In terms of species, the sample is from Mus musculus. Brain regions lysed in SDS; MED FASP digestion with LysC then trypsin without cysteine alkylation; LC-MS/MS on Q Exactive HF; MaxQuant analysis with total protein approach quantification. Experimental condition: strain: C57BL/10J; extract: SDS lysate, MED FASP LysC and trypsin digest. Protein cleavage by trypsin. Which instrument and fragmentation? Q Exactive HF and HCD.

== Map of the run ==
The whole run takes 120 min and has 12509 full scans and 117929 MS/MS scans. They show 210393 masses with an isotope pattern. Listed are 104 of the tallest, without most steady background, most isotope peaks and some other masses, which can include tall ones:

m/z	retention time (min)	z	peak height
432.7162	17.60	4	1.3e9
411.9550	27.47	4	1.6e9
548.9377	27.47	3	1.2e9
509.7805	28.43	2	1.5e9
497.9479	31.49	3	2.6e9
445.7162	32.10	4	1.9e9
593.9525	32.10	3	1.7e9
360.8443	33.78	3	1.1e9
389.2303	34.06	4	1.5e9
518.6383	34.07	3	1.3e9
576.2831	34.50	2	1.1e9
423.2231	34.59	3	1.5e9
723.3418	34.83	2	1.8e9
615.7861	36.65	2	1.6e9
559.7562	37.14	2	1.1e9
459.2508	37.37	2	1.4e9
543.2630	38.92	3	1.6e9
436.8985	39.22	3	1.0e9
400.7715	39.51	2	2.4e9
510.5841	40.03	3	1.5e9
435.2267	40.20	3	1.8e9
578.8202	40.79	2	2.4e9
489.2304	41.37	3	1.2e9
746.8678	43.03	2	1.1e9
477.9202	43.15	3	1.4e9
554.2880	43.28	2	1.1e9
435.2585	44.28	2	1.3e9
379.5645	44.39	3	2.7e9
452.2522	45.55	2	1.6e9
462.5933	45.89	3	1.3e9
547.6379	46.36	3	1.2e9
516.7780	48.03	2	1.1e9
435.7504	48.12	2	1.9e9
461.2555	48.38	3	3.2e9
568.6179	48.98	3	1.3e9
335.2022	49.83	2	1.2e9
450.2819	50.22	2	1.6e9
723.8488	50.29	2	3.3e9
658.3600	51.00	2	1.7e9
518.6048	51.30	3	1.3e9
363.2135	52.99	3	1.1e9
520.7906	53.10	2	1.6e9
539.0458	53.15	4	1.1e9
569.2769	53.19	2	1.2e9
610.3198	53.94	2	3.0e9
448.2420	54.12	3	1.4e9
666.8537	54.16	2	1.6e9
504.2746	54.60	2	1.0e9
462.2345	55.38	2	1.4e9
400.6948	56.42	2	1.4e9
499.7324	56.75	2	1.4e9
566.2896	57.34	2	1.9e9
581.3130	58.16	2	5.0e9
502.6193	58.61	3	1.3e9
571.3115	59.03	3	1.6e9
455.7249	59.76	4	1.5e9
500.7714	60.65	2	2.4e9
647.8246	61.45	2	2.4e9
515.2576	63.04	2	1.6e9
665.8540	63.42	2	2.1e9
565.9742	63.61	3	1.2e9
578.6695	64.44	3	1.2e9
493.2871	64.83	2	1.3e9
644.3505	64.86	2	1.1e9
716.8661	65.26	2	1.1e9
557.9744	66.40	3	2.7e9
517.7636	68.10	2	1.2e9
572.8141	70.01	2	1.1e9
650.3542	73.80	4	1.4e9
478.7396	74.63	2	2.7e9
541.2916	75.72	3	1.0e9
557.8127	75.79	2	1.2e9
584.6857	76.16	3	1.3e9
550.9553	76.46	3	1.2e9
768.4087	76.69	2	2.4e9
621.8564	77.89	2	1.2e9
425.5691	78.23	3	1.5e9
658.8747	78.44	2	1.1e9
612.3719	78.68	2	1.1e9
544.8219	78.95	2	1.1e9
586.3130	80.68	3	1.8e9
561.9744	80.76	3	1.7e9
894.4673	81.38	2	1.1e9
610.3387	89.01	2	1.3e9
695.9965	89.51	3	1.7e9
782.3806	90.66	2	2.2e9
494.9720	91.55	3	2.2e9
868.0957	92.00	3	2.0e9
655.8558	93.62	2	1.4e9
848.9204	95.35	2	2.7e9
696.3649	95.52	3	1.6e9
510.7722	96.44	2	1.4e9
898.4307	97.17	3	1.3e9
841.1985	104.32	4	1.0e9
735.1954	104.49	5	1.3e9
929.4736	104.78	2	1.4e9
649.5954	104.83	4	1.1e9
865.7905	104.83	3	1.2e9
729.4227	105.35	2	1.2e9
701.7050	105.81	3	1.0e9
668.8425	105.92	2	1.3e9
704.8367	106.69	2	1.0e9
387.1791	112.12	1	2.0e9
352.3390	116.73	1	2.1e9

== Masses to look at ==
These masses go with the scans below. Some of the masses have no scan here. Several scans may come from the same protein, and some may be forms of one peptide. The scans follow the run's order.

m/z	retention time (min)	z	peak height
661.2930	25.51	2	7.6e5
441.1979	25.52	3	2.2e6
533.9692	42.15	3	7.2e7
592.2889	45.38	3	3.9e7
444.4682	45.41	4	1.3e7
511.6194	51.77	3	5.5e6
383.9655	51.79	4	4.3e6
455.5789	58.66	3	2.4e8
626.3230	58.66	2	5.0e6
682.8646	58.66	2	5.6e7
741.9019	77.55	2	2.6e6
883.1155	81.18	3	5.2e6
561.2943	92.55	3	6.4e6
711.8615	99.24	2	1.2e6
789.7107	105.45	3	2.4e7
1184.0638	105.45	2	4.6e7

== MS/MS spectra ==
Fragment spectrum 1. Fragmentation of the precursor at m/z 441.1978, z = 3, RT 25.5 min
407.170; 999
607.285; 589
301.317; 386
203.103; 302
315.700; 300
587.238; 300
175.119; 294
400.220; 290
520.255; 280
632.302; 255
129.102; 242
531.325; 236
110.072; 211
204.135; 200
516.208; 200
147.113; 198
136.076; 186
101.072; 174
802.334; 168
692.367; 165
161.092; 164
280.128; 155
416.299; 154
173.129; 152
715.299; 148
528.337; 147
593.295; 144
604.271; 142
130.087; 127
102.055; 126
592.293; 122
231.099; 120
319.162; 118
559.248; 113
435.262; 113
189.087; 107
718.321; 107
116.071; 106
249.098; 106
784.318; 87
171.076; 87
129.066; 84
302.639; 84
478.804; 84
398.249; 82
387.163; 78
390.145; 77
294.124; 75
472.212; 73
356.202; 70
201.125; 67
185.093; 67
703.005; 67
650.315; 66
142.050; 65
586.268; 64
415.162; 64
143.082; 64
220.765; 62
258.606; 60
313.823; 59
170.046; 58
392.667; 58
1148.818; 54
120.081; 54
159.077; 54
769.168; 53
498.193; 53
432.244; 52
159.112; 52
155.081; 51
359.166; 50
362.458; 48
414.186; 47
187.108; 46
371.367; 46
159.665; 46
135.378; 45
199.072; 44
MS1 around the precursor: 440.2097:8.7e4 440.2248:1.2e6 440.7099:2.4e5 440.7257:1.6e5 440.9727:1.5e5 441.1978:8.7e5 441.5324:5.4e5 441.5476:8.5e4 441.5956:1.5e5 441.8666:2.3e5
ID: DDREAQSICER
Probability correct: 99%
Other contenders: -
Source protein: AP-2 complex subunit beta (Ap2b1, Q9DBG3) (or a close relative)
Fragment ions: 101.07 (immonium Q), 102.06 (immonium E), 175.12 (y1), 258.61 (b4++), 294.12 (b5++), 359.17 (a3), 387.16 (b3), 390.15 (y3-NH3), 392.67 (b7-H2O++), 400.22 (int AQSI), 407.17 (y3), 472.21 (int DREA), 498.19 (b4-H2O), 516.21 (b4), 520.26 (y4), 559.25 (a5), 587.24 (b5), 607.29 (y5), 715.30 (b6), 718.32 (y6-NH3), 784.32 (b7-H2O), 802.33 (b7)

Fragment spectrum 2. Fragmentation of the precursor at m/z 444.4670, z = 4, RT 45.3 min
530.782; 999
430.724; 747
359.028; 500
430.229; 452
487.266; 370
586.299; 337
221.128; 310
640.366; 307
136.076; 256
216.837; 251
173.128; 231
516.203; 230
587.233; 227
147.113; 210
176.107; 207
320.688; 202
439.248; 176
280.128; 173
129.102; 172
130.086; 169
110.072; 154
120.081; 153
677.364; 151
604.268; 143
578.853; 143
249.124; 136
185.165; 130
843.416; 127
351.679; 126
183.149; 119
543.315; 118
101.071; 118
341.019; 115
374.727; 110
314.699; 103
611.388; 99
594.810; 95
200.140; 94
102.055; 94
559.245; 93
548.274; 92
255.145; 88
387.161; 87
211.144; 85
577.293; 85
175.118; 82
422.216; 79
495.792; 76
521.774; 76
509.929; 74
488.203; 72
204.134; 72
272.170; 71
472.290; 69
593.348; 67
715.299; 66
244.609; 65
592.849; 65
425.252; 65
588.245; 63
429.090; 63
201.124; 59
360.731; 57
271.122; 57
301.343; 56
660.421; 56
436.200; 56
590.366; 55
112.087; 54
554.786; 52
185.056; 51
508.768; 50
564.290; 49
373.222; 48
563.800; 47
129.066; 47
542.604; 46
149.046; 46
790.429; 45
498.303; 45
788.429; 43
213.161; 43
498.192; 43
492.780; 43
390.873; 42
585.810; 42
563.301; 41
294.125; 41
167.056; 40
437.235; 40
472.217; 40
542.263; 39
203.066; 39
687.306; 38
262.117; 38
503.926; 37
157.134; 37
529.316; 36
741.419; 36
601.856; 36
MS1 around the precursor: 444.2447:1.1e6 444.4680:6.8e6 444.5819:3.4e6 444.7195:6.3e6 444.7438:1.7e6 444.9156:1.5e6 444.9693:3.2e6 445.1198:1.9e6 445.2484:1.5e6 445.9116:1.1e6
Relative to scan 1, the neutral mass is about 453.27 Da heavier. The peaks in common include scan 1's b3, b4, b5, b5++, b6 and y1.
ID: DDREAQSICERVTPR
Probability correct: 99%
Other contenders: -
Source protein: AP-2 complex subunit beta (Ap2b1, Q9DBG3) (or a close relative)
Fragment ions: 101.07 (immonium Q), 102.06 (immonium E), 112.09 (immonium R-NH3), 175.12 (y1), 203.07 (a2), 255.15 (y2-NH3), 272.17 (y2), 294.13 (b5++), 314.70 (y5++), 373.22 (y3), 387.16 (b3), 422.22 (y7-NH3++), 430.72 (y7++), 472.22 (int DREA), 472.29 (y4), 487.27 (y8++), 498.19 (b4-H2O), 516.20 (b4), 521.77 (y9-H2O++), 530.78 (y9++), 559.25 (a5), 585.81 (y10-H2O++), 586.30 (y10-NH3++), 587.23 (b5), 594.81 (y10++), 687.31 (a6), 715.30 (b6), 843.42 (y7-NH3)

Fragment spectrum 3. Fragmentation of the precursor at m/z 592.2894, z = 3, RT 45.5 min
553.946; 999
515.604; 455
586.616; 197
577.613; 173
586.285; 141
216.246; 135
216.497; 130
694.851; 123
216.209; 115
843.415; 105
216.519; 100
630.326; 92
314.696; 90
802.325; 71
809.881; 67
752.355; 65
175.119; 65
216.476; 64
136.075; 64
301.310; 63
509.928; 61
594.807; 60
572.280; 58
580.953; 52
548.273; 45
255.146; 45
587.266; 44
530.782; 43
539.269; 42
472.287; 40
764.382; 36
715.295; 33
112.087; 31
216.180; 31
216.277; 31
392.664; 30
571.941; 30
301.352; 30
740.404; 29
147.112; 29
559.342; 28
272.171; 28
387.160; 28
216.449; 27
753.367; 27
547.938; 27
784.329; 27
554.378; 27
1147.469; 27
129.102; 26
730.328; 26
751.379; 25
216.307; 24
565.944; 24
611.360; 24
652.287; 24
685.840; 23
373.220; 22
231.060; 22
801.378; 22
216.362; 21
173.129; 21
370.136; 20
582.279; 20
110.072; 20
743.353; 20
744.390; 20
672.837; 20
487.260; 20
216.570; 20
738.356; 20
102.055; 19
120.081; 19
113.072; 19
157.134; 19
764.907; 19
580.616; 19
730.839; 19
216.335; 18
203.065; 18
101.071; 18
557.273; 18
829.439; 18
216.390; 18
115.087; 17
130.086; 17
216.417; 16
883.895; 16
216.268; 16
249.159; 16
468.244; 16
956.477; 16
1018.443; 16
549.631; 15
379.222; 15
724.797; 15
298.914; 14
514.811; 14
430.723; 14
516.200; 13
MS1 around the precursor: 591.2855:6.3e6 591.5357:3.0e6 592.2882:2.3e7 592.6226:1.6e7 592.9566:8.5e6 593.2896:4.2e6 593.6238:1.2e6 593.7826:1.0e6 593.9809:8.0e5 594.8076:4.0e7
Same neutral mass as scan 2, at another charge and at about the same time. The peaks in common include that scan's y2, y3, y4, y5++, y7++, y8++, y9++ and y10++.
ID: DDREAQSICERVTPR
Probability correct: 99%
Other contenders: -
Source protein: AP-2 complex subunit beta (Ap2b1, Q9DBG3) (or a close relative)
Fragment ions: 101.07 (immonium Q), 102.06 (immonium E), 112.09 (immonium R-NH3), 175.12 (y1), 203.07 (a2), 231.06 (b2), 255.15 (y2-NH3), 272.17 (y2), 314.70 (y5++), 370.14 (b3-NH3), 373.22 (y3), 379.22 (y6++), 387.16 (b3), 392.66 (b7-H2O++), 430.72 (y7++), 472.29 (y4), 487.26 (y8++), 515.60 (y13+++), 516.20 (b4), 530.78 (y9++), 553.95 (y14+++), 586.29 (precursor-H2O+++), 586.62 (precursor-NH3+++), 594.81 (y10++), 611.36 (y5-NH3), 630.33 (y11++), 652.29 (b11++), 685.84 (y12-H2O++), 694.85 (y12++), 715.30 (b6), 740.40 (y6-NH3), 743.35 (b13-H2O++), 752.36 (b13++), 764.38 (y13-NH3++), 784.33 (b7-H2O), 802.33 (b7), 843.42 (y7-NH3), 1018.44 (b9), 1147.47 (b10)

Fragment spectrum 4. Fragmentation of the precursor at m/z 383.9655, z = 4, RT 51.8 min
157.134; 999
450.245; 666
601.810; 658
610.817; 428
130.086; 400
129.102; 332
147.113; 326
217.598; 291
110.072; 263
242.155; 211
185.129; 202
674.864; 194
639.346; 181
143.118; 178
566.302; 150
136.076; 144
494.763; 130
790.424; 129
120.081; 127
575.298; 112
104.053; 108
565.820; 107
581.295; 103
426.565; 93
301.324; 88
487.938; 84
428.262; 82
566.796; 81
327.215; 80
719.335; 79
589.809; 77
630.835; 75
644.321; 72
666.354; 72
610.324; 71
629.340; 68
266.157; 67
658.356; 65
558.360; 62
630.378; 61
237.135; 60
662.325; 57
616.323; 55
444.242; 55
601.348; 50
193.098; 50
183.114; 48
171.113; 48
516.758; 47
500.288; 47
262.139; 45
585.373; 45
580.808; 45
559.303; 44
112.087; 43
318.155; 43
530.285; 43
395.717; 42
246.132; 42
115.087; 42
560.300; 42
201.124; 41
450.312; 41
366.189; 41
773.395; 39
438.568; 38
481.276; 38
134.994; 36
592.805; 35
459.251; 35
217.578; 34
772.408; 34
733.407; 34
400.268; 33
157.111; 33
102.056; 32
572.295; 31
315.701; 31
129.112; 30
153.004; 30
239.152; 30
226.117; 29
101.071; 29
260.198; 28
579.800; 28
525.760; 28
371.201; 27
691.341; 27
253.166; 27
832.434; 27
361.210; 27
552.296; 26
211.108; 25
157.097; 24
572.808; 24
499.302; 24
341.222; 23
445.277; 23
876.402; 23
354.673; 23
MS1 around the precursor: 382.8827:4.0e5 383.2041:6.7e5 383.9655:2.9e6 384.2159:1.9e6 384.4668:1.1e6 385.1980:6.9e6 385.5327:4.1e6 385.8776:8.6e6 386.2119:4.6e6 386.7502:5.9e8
ID: ALAVRTMGCIRVDK
Probability correct: 99%
Other contenders: -
Source protein: AP-2 complex subunit beta (Ap2b1, Q9DBG3) (or a close relative)
Fragment ions: 104.05 (immonium M), 112.09 (immonium R-NH3), 129.10 (y1-H2O), 129.11 (immonium R), 130.09 (y1-NH3), 143.12 (int AV-CO), 147.11 (y1), 157.13 (a2), 171.11 (int AV), 185.13 (b2), 262.14 (y2), 315.70 (y5++), 327.22 (int AVR), 361.21 (y3), 371.20 (int RVD), 395.72 (y7++), 426.57 (y11+++), 428.26 (int AVRT), 450.25 (y12+++), 487.94 (y13+++), 499.30 (y4-H2O), 500.29 (y4-NH3), 580.81 (y10-H2O++), 581.30 (y10-NH3++), 589.81 (y10++), 630.84 (y11-NH3++), 639.35 (y11++), 666.35 (y12-NH3++), 674.86 (y12++), 733.41 (y6), 772.41 (y7-H2O), 773.40 (y7-NH3), 790.42 (y7)

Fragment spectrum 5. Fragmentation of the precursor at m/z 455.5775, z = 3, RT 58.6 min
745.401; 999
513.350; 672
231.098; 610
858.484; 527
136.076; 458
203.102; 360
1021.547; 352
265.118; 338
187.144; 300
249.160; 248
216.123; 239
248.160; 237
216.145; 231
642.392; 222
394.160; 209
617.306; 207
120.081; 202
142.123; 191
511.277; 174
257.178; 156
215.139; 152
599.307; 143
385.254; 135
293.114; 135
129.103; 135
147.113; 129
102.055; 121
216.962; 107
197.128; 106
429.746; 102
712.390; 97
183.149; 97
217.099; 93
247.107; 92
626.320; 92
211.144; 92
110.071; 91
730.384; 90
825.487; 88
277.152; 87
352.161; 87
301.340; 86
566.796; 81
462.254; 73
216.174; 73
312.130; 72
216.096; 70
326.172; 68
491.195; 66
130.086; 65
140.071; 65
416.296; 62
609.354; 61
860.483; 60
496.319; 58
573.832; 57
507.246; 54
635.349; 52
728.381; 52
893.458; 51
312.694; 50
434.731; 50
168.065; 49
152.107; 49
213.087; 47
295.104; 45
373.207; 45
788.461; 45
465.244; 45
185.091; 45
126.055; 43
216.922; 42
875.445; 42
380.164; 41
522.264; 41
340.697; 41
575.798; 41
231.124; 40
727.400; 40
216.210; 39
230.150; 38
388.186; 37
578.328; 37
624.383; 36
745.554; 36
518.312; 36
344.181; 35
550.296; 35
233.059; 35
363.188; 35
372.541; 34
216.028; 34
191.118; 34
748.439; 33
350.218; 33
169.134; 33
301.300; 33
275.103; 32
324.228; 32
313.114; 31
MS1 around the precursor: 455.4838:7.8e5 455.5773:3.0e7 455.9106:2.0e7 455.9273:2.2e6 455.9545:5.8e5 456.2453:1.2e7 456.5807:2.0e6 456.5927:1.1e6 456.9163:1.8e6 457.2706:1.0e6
ID: ITEYLCEPLRK
Probability correct: 99%
Other contenders: -
Source protein: AP-2 complex subunit beta (Ap2b1, Q9DBG3) (or a close relative)
Fragment ions: 102.06 (immonium E), 129.10 (y1-H2O), 130.09 (y1-NH3), 136.08 (immonium Y), 147.11 (y1), 183.15 (int PL-CO), 187.14 (a2), 197.13 (b2-H2O), 203.10 (int TE-CO), 211.14 (int PL), 213.09 (int TE-H2O), 215.14 (b2), 217.10 (int LC), 231.10 (int TE), 233.06 (int CE), 249.16 (int YL-CO), 257.18 (y4++), 265.12 (int EY-CO), 275.10 (int EY-H2O), 277.15 (int YL), 293.11 (int EY), 312.69 (y5-H2O++), 326.17 (b3-H2O), 344.18 (b3), 373.21 (y6++), 380.16 (int YLC), 394.16 (int TEY), 416.30 (y3), 429.75 (y7++), 496.32 (y4-NH3), 507.25 (b4), 511.28 (y8++), 513.35 (y4), 566.80 (y9-H2O++), 575.80 (y9++), 624.38 (y5-H2O), 626.32 (y10++), 642.39 (y5), 728.38 (y6-NH3), 745.40 (y6), 858.48 (y7), 1021.55 (y8)

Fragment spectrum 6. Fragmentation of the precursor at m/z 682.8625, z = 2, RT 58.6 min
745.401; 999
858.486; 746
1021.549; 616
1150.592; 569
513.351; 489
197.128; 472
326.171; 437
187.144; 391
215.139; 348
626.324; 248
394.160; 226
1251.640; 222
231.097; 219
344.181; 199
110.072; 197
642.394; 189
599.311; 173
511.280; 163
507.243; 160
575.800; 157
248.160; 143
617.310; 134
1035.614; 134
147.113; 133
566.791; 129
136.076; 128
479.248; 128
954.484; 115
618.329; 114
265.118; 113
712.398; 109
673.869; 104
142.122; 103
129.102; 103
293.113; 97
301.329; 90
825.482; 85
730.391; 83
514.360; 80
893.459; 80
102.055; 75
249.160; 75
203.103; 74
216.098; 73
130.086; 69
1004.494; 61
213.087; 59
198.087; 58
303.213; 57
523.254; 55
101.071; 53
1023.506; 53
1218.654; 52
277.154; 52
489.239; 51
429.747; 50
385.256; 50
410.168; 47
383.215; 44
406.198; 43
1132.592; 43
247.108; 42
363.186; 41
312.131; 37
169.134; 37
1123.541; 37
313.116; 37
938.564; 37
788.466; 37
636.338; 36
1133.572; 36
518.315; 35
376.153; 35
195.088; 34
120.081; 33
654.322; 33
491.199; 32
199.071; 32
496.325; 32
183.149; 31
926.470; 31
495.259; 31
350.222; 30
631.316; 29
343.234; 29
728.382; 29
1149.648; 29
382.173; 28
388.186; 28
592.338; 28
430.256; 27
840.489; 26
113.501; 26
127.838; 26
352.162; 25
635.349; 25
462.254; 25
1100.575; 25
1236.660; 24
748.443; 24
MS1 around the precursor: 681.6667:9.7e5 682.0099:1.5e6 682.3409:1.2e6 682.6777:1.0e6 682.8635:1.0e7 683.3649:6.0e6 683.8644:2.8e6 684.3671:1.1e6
The same neutral mass as scan 5, in a different charge state and at about the same time. The peaks in common include scan 5's y5, y6, y7, y7++, y8, y8++, y9++ and y10++.
ID: ITEYLCEPLRK
Probability correct: 99%
Other contenders: -
Source protein: AP-2 complex subunit beta (Ap2b1, Q9DBG3) (or a close relative)
Fragment ions: 102.06 (immonium E), 129.10 (y1-H2O), 130.09 (y1-NH3), 136.08 (immonium Y), 147.11 (y1), 187.14 (a2), 197.13 (b2-H2O), 203.10 (int TE-CO), 213.09 (int TE-H2O), 215.14 (b2), 231.10 (int TE), 249.16 (int YL-CO), 265.12 (int EY-CO), 277.15 (int YL), 293.11 (int EY), 303.21 (y2), 326.17 (b3-H2O), 344.18 (b3), 376.15 (int TEY-H2O), 388.19 (int EYL-H2O), 394.16 (int TEY), 406.20 (int EYL), 429.75 (y7++), 479.25 (a4), 489.24 (b4-H2O), 496.33 (y4-NH3), 507.24 (b4), 511.28 (y8++), 513.35 (y4), 566.79 (y9-H2O++), 575.80 (y9++), 626.32 (y10++), 642.39 (y5), 728.38 (y6-NH3), 745.40 (y6), 858.49 (y7), 1021.55 (y8), 1133.57 (y9-NH3), 1150.59 (y9), 1251.64 (y10)

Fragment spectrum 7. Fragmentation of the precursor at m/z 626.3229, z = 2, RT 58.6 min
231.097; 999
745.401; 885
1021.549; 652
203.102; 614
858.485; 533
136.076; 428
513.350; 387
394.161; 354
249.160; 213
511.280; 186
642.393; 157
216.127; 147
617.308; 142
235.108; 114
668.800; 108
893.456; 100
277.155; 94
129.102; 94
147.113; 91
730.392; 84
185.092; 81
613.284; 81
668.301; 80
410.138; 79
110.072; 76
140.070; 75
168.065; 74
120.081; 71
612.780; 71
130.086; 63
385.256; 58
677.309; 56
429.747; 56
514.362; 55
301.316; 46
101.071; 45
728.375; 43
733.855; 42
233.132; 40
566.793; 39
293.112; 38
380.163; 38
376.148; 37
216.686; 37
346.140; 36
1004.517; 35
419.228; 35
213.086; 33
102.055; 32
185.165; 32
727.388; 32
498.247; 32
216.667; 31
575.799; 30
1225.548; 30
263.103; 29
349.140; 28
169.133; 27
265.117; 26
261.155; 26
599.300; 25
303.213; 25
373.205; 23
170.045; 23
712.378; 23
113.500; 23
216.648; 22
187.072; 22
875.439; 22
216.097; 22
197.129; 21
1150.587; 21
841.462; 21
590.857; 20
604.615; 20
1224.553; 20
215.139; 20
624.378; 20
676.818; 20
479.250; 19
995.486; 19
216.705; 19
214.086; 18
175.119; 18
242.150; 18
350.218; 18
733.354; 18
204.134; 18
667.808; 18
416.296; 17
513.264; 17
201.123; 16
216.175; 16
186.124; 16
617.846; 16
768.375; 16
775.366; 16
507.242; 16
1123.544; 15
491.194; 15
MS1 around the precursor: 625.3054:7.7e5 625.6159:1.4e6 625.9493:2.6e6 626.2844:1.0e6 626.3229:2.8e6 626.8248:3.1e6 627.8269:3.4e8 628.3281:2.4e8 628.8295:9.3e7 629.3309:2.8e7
Against scan 6, this peptide measures about 113.08 Da lighter. The two peak together, so the shorter may have broken off the longer in the ion source. Shared peaks include scan 6's y5, y6, y7, y7++, y8, y8++, y9 and y9++. Shifted by that mass: scan 6's b3 to 231.10 (b2 here), b4 to 394.16 (b3 here).
ID: TEYLCEPLRK
Probability correct: 99%
Other contenders: -
Source protein: AP-2 complex subunit beta (Ap2b1, Q9DBG3) (or a close relative)
Fragment ions: 102.06 (immonium E), 129.10 (y1-H2O), 130.09 (y1-NH3), 136.08 (immonium Y), 147.11 (y1), 203.10 (a2), 213.09 (b2-H2O), 231.10 (b2), 249.16 (int YL-CO), 265.12 (int EY-CO), 277.16 (int YL), 293.11 (int EY), 303.21 (y2), 346.14 (int LCE), 373.21 (y6++), 376.15 (b3-H2O), 380.16 (int YLC), 394.16 (b3), 416.30 (y3), 429.75 (y7++), 479.25 (a4), 507.24 (b4), 511.28 (y8++), 513.35 (y4), 566.79 (y9-H2O++), 575.80 (y9++), 624.38 (y5-H2O), 642.39 (y5), 727.39 (y6-H2O), 728.38 (y6-NH3), 745.40 (y6), 841.46 (y7-NH3), 858.49 (y7), 1004.52 (y8-NH3), 1021.55 (y8), 1150.59 (y9)

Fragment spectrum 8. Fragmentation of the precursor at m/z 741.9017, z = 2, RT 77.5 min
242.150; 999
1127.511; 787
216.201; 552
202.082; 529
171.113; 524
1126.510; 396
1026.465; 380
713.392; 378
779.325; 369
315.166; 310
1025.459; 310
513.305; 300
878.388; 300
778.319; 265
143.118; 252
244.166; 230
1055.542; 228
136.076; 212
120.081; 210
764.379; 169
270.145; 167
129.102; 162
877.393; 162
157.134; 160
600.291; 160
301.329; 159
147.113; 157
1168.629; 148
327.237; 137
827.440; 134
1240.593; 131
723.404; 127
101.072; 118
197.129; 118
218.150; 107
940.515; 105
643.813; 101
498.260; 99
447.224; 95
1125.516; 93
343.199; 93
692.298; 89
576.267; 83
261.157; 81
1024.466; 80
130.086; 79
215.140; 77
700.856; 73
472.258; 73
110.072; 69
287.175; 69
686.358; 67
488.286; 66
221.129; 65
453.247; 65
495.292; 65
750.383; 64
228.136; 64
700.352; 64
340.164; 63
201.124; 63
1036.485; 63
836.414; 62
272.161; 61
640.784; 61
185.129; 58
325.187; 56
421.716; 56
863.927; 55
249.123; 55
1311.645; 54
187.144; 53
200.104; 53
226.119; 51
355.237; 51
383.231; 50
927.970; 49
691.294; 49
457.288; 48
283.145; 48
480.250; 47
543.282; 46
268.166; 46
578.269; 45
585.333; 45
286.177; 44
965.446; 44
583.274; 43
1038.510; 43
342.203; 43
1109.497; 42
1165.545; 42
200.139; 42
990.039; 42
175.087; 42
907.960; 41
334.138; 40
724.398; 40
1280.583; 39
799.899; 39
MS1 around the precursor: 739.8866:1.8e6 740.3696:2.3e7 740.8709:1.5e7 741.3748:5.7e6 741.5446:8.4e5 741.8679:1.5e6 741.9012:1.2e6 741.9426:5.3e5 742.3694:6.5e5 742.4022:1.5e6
ID: SNLLDLNPQNINK
Probability correct: 99%
Other contenders: -
Source protein: AP-2 complex subunit beta (Ap2b1, Q9DBG3)
Fragment ions: 101.07 (immonium Q), 129.10 (y1-H2O), 130.09 (y1-NH3), 147.11 (y1), 202.08 (b2), 261.16 (y2), 287.18 (a3), 315.17 (b3), 488.29 (y4), 543.28 (b5), 713.39 (y6), 827.44 (y7), 940.52 (y8), 1038.51 (y9-NH3), 1055.54 (y9), 1168.63 (y10)

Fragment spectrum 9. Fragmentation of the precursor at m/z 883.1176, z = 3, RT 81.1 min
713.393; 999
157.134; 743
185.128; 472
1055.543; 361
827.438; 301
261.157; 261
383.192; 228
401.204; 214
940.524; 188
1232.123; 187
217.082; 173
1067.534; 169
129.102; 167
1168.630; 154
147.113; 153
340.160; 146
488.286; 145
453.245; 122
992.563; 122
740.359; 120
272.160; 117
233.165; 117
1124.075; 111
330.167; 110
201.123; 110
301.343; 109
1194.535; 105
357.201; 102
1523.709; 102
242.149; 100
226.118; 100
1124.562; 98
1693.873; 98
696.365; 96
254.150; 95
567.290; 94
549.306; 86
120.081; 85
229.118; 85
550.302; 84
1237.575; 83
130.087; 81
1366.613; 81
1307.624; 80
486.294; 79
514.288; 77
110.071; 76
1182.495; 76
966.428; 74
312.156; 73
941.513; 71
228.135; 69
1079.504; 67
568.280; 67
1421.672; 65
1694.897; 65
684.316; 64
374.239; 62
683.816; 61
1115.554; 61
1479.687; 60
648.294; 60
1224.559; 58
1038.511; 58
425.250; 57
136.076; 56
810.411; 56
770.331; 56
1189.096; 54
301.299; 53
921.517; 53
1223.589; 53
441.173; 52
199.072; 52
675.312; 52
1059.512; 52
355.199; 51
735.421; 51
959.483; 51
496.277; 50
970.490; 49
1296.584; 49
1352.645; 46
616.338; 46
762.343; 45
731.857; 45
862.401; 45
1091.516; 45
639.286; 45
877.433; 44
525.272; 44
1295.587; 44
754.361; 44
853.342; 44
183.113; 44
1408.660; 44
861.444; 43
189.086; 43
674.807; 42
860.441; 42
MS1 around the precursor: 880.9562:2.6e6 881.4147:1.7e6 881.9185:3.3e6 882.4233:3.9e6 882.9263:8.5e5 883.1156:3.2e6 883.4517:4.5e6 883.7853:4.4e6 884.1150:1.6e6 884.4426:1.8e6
Against scan 8, this peptide measures about 1164.54 Da heavier. The peaks in common include that scan's y1, y2, y4, y6, y7, y8, y9 and y10. Shifted by that mass: scan 8's b2 to 1366.61 (b13 here), b3 to 1479.69 (b14 here).
ID: ALSEISESHPNSNLLDLNPQNINK
Probability correct: 99%
Other contenders: -
Source protein: AP-2 complex subunit beta (Ap2b1, Q9DBG3)
Fragment ions: 110.07 (immonium H), 129.10 (y1-H2O), 130.09 (y1-NH3), 147.11 (y1), 157.13 (a2), 183.11 (int LS-H2O), 185.13 (b2), 189.09 (int SE-CO), 199.07 (int SE-H2O), 201.12 (int LS), 217.08 (int SE), 226.12 (int PQ), 228.14 (int NL), 229.12 (int LD), 254.15 (b3-H2O), 261.16 (y2), 272.16 (b3), 312.16 (int LSE-H2O), 330.17 (int LSE), 340.16 (int NPQ), 357.20 (y6++), 374.24 (y3), 383.19 (b4-H2O), 401.20 (b4), 441.17 (int SESH), 453.25 (int LNPQ), 486.29 (a5), 488.29 (y4), 496.28 (b5-H2O), 514.29 (b5), 567.29 (int PQNIN), 616.34 (y5), 674.81 (b13-H2O++), 675.31 (b13-NH3++), 683.82 (b13++), 684.32 (b13++ isotope), 696.37 (y6-NH3), 713.39 (y6), 731.86 (b14-NH3++), 740.36 (b14++), 810.41 (y7-NH3), 827.44 (y7), 877.43 (precursor-NH3+++), 940.52 (y8), 959.48 (y17++), 1038.51 (y9-NH3), 1055.54 (y9), 1067.53 (y19++), 1115.55 (y20-NH3++), 1124.08 (y20++), 1168.63 (y10), 1223.59 (y22-NH3++), 1232.12 (y22++), 1366.61 (b13), 1479.69 (b14), 1693.87 (y15)

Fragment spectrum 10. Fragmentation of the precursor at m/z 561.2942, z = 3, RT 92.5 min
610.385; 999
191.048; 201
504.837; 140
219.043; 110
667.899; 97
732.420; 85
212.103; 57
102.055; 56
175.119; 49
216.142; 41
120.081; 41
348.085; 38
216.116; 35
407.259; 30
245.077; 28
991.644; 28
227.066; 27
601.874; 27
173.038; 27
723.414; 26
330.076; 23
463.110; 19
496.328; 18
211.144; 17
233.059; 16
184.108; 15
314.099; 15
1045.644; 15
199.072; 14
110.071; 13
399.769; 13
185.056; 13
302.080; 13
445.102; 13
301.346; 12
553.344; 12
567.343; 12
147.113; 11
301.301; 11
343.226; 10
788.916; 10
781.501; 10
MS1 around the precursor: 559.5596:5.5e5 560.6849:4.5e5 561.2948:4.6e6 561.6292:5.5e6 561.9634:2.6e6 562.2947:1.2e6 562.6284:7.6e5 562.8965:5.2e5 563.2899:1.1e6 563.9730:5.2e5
ID: DCEDPNPLIRALAVR
Probability correct: 99%
Other contenders: -
Source protein: AP-2 complex subunit beta (Ap2b1, Q9DBG3) (or a close relative)
Fragment ions: 102.06 (immonium E), 175.12 (y1), 184.11 (int PN-CO), 191.05 (a2), 211.14 (int PL), 212.10 (int PN), 219.04 (b2), 227.07 (int ED-H2O), 233.06 (int CE), 245.08 (int ED), 330.08 (b3-H2O), 343.23 (y6++), 348.09 (b3), 399.77 (y7++), 445.10 (b4-H2O), 463.11 (b4), 496.33 (y9-NH3++), 504.84 (y9++), 553.34 (y10-NH3++), 601.87 (y11-NH3++), 610.39 (y11++), 667.90 (y12++), 723.41 (y13-H2O++), 732.42 (y13++), 781.50 (y7-NH3), 991.64 (y9-NH3)

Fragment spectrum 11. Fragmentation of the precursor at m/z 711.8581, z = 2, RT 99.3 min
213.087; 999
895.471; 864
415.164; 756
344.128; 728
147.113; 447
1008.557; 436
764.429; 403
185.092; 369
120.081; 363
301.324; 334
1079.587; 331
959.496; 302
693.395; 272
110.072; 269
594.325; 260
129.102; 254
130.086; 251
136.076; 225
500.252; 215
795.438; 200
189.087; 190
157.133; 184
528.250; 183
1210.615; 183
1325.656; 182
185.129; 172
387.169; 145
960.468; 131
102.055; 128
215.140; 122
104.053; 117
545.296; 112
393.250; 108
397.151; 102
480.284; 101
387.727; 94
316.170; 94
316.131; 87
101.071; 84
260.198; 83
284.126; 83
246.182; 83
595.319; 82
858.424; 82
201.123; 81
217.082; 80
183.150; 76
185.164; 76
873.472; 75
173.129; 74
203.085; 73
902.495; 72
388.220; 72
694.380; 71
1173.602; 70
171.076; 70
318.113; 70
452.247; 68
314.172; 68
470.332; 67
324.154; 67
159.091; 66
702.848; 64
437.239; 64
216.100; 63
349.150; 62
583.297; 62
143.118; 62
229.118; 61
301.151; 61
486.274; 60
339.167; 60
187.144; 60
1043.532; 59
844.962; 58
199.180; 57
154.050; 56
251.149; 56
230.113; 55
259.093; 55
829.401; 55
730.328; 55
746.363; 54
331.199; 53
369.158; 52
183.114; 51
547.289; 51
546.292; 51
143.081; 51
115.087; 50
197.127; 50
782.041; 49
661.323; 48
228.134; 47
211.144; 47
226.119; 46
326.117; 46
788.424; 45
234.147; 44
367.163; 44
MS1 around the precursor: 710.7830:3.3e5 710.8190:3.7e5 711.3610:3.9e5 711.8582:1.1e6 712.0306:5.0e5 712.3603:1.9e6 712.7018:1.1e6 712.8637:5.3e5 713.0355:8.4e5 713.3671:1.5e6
ID: PDMAIMAVNSFVK
Probability correct: 99%
Other contenders: -
Source protein: AP-2 complex subunit beta (Ap2b1, Q9DBG3)
Fragment ions: 104.05 (immonium M), 120.08 (immonium F), 129.10 (y1-H2O), 130.09 (y1-NH3), 147.11 (y1), 157.13 (int AI-CO), 185.09 (a2), 185.13 (int AI), 203.09 (int MA), 213.09 (b2), 246.18 (y2), 301.15 (int VNS), 316.13 (a3), 316.17 (int MAI), 318.11 (int DMA), 326.12 (b3-H2O), 344.13 (b3), 349.15 (int NSF), 387.17 (a4), 393.25 (y3), 397.15 (b4-H2O), 415.16 (b4), 480.28 (y4), 500.25 (a5), 528.25 (b5), 594.33 (y5), 693.40 (y6), 702.85 (precursor-H2O++), 730.33 (b7), 764.43 (y7), 829.40 (b8), 895.47 (y8), 1008.56 (y9), 1079.59 (y10), 1325.66 (y12)

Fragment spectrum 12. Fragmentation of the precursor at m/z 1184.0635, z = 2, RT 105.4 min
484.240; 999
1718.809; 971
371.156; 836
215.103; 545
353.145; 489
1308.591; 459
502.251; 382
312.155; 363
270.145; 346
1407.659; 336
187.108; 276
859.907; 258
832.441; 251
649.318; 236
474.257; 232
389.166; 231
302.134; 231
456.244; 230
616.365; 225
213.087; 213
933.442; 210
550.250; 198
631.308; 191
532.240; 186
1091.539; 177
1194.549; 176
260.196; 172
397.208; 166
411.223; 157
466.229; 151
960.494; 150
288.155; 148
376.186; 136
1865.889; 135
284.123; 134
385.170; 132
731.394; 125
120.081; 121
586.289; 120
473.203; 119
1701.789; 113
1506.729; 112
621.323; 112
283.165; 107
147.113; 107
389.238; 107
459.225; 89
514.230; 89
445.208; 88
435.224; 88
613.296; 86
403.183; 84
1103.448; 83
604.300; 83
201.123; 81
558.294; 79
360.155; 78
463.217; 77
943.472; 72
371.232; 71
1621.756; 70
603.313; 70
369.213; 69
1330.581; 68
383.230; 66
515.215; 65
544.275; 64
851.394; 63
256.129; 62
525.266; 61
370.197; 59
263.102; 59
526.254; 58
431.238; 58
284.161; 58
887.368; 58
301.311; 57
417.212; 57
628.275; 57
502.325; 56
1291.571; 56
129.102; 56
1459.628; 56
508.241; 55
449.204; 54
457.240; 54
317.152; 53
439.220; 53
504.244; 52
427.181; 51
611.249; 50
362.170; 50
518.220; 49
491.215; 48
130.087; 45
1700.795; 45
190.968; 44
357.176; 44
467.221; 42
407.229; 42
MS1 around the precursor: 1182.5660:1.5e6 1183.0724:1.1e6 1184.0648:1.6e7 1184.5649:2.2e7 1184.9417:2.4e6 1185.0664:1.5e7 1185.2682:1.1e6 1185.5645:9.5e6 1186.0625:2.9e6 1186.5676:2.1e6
ID: DVSSLFPDVVNCMQTDNLELK
Probability correct: 99%
Other contenders: -
Source protein: AP-2 complex subunit beta (Ap2b1, Q9DBG3)
Fragment ions: 120.08 (immonium F), 129.10 (y1-H2O), 130.09 (y1-NH3), 147.11 (y1), 187.11 (a2), 201.12 (int SL), 213.09 (int PD), 215.10 (b2), 260.20 (y2), 270.15 (int SSL-H2O), 284.12 (b3-H2O), 288.16 (int SSL), 302.13 (b3), 312.16 (int PDV), 357.18 (int NLE), 360.16 (int FPD), 371.16 (b4-H2O), 371.23 (y3-H2O), 389.17 (b4), 389.24 (y3), 411.22 (int PDVV), 435.22 (int SSLF), 459.23 (int FPDV), 474.26 (a5), 484.24 (b5-H2O), 502.25 (b5), 502.33 (y4), 525.27 (int PDVVN), 616.37 (y5), 621.32 (a6), 628.28 (int PDVVNC), 631.31 (b6-H2O), 649.32 (b6), 731.39 (y6), 832.44 (y7), 851.39 (y15-NH3++), 859.91 (y15++), 933.44 (y16++), 943.47 (y8-NH3), 960.49 (y8), 1091.54 (y9), 1194.55 (y10), 1291.57 (y11-NH3), 1308.59 (y11), 1407.66 (y12), 1506.73 (y13), 1621.76 (y14), 1700.80 (y15-H2O), 1701.79 (y15-NH3), 1718.81 (y15), 1865.89 (y16)

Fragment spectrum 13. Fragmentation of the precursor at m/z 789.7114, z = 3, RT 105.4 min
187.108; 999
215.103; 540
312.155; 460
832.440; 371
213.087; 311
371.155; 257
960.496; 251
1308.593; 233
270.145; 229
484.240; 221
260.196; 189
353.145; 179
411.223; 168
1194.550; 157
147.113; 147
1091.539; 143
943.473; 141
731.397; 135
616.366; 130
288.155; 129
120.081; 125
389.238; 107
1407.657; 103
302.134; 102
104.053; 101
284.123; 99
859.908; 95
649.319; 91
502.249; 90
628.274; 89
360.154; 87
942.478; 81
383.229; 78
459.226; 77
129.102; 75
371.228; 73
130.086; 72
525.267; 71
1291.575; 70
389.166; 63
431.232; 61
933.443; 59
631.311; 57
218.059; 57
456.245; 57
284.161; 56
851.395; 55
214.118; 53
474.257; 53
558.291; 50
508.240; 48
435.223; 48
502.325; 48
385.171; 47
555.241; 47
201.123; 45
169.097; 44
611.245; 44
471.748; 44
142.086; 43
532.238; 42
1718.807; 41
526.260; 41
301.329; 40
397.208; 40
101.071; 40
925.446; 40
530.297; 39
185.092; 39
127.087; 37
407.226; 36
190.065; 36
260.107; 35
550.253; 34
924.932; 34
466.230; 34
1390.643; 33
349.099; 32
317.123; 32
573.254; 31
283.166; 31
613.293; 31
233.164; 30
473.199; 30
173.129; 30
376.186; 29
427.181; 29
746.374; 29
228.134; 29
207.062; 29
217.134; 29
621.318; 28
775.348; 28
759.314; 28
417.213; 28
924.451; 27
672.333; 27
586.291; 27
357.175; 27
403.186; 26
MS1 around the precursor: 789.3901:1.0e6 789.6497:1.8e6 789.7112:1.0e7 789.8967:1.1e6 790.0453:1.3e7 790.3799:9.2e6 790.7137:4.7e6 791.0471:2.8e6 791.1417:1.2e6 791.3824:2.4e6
The same neutral mass as scan 12, in a different charge state and at about the same time. Shared peaks include that scan's y8, y9, y10, y11, y12, y15, y15++ and y16++.
ID: DVSSLFPDVVNCMQTDNLELK
Probability correct: 99%
Other contenders: -
Source protein: AP-2 complex subunit beta (Ap2b1, Q9DBG3)
Fragment ions: 101.07 (immonium Q), 104.05 (immonium M), 120.08 (immonium F), 129.10 (y1-H2O), 130.09 (y1-NH3), 147.11 (y1), 173.13 (int SL-CO), 185.09 (int PD-CO), 187.11 (a2), 190.07 (int NC-CO), 201.12 (int SL), 213.09 (int PD), 214.12 (int VN), 215.10 (b2), 218.06 (int NC), 228.13 (int NL), 260.11 (int MQ), 260.20 (y2), 270.15 (int SSL-H2O), 284.12 (b3-H2O), 288.16 (int SSL), 302.13 (b3), 312.16 (int PDV), 349.10 (int NCM), 357.18 (int NLE), 360.15 (int FPD), 371.16 (b4-H2O), 371.23 (y3-H2O), 389.17 (b4), 389.24 (y3), 411.22 (int PDVV), 435.22 (int SSLF), 459.23 (int FPDV), 471.75 (y8-H2O++), 474.26 (a5), 484.24 (b5-H2O), 502.25 (b5), 502.33 (y4), 525.27 (int PDVVN), 616.37 (y5), 628.27 (int PDVVNC), 631.31 (b6-H2O), 649.32 (b6), 731.40 (y6), 746.37 (b7), 832.44 (y7), 851.40 (y15-NH3++), 859.91 (y15++), 924.93 (y16-NH3++), 933.44 (y16++), 943.47 (y8-NH3), 960.50 (y8), 1091.54 (y9), 1194.55 (y10), 1291.58 (y11-NH3), 1308.59 (y11), 1390.64 (y12-NH3), 1407.66 (y12), 1718.81 (y15)

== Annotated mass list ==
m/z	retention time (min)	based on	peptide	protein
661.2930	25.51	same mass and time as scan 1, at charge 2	DDREAQSICER	Ap2b1 (or a close relative)
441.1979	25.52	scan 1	DDREAQSICER	Ap2b1 (or a close relative)
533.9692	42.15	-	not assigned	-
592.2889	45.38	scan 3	DDREAQSICERVTPR	Ap2b1 (or a close relative)
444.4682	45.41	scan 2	DDREAQSICERVTPR	Ap2b1 (or a close relative)
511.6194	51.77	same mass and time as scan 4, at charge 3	ALAVRTMGCIRVDK	Ap2b1 (or a close relative)
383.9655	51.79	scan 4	ALAVRTMGCIRVDK	Ap2b1 (or a close relative)
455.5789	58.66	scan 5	ITEYLCEPLRK	Ap2b1 (or a close relative)
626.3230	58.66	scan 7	TEYLCEPLRK	Ap2b1 (or a close relative)
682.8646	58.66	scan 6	ITEYLCEPLRK	Ap2b1 (or a close relative)
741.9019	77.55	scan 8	SNLLDLNPQNINK	Ap2b1
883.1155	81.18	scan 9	ALSEISESHPNSNLLDLNPQNINK	Ap2b1
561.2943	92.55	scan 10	DCEDPNPLIRALAVR	Ap2b1 (or a close relative)
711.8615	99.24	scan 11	PDMAIMAVNSFVK	Ap2b1
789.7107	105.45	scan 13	DVSSLFPDVVNCMQTDNLELK	Ap2b1
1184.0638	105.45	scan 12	DVSSLFPDVVNCMQTDNLELK	Ap2b1

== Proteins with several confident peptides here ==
- Scans 1, 2, 3, 4, 5, 6, 7, 8, 9, 10, 11, 12 and 13: 10 peptides of AP-2 complex subunit beta (Ap2b1, Q9DBG3). These scans cover residues 46-66, 81-128, 183-206 and 233-247 of its 937 residues. 6 of the peptides could also come from a close relative.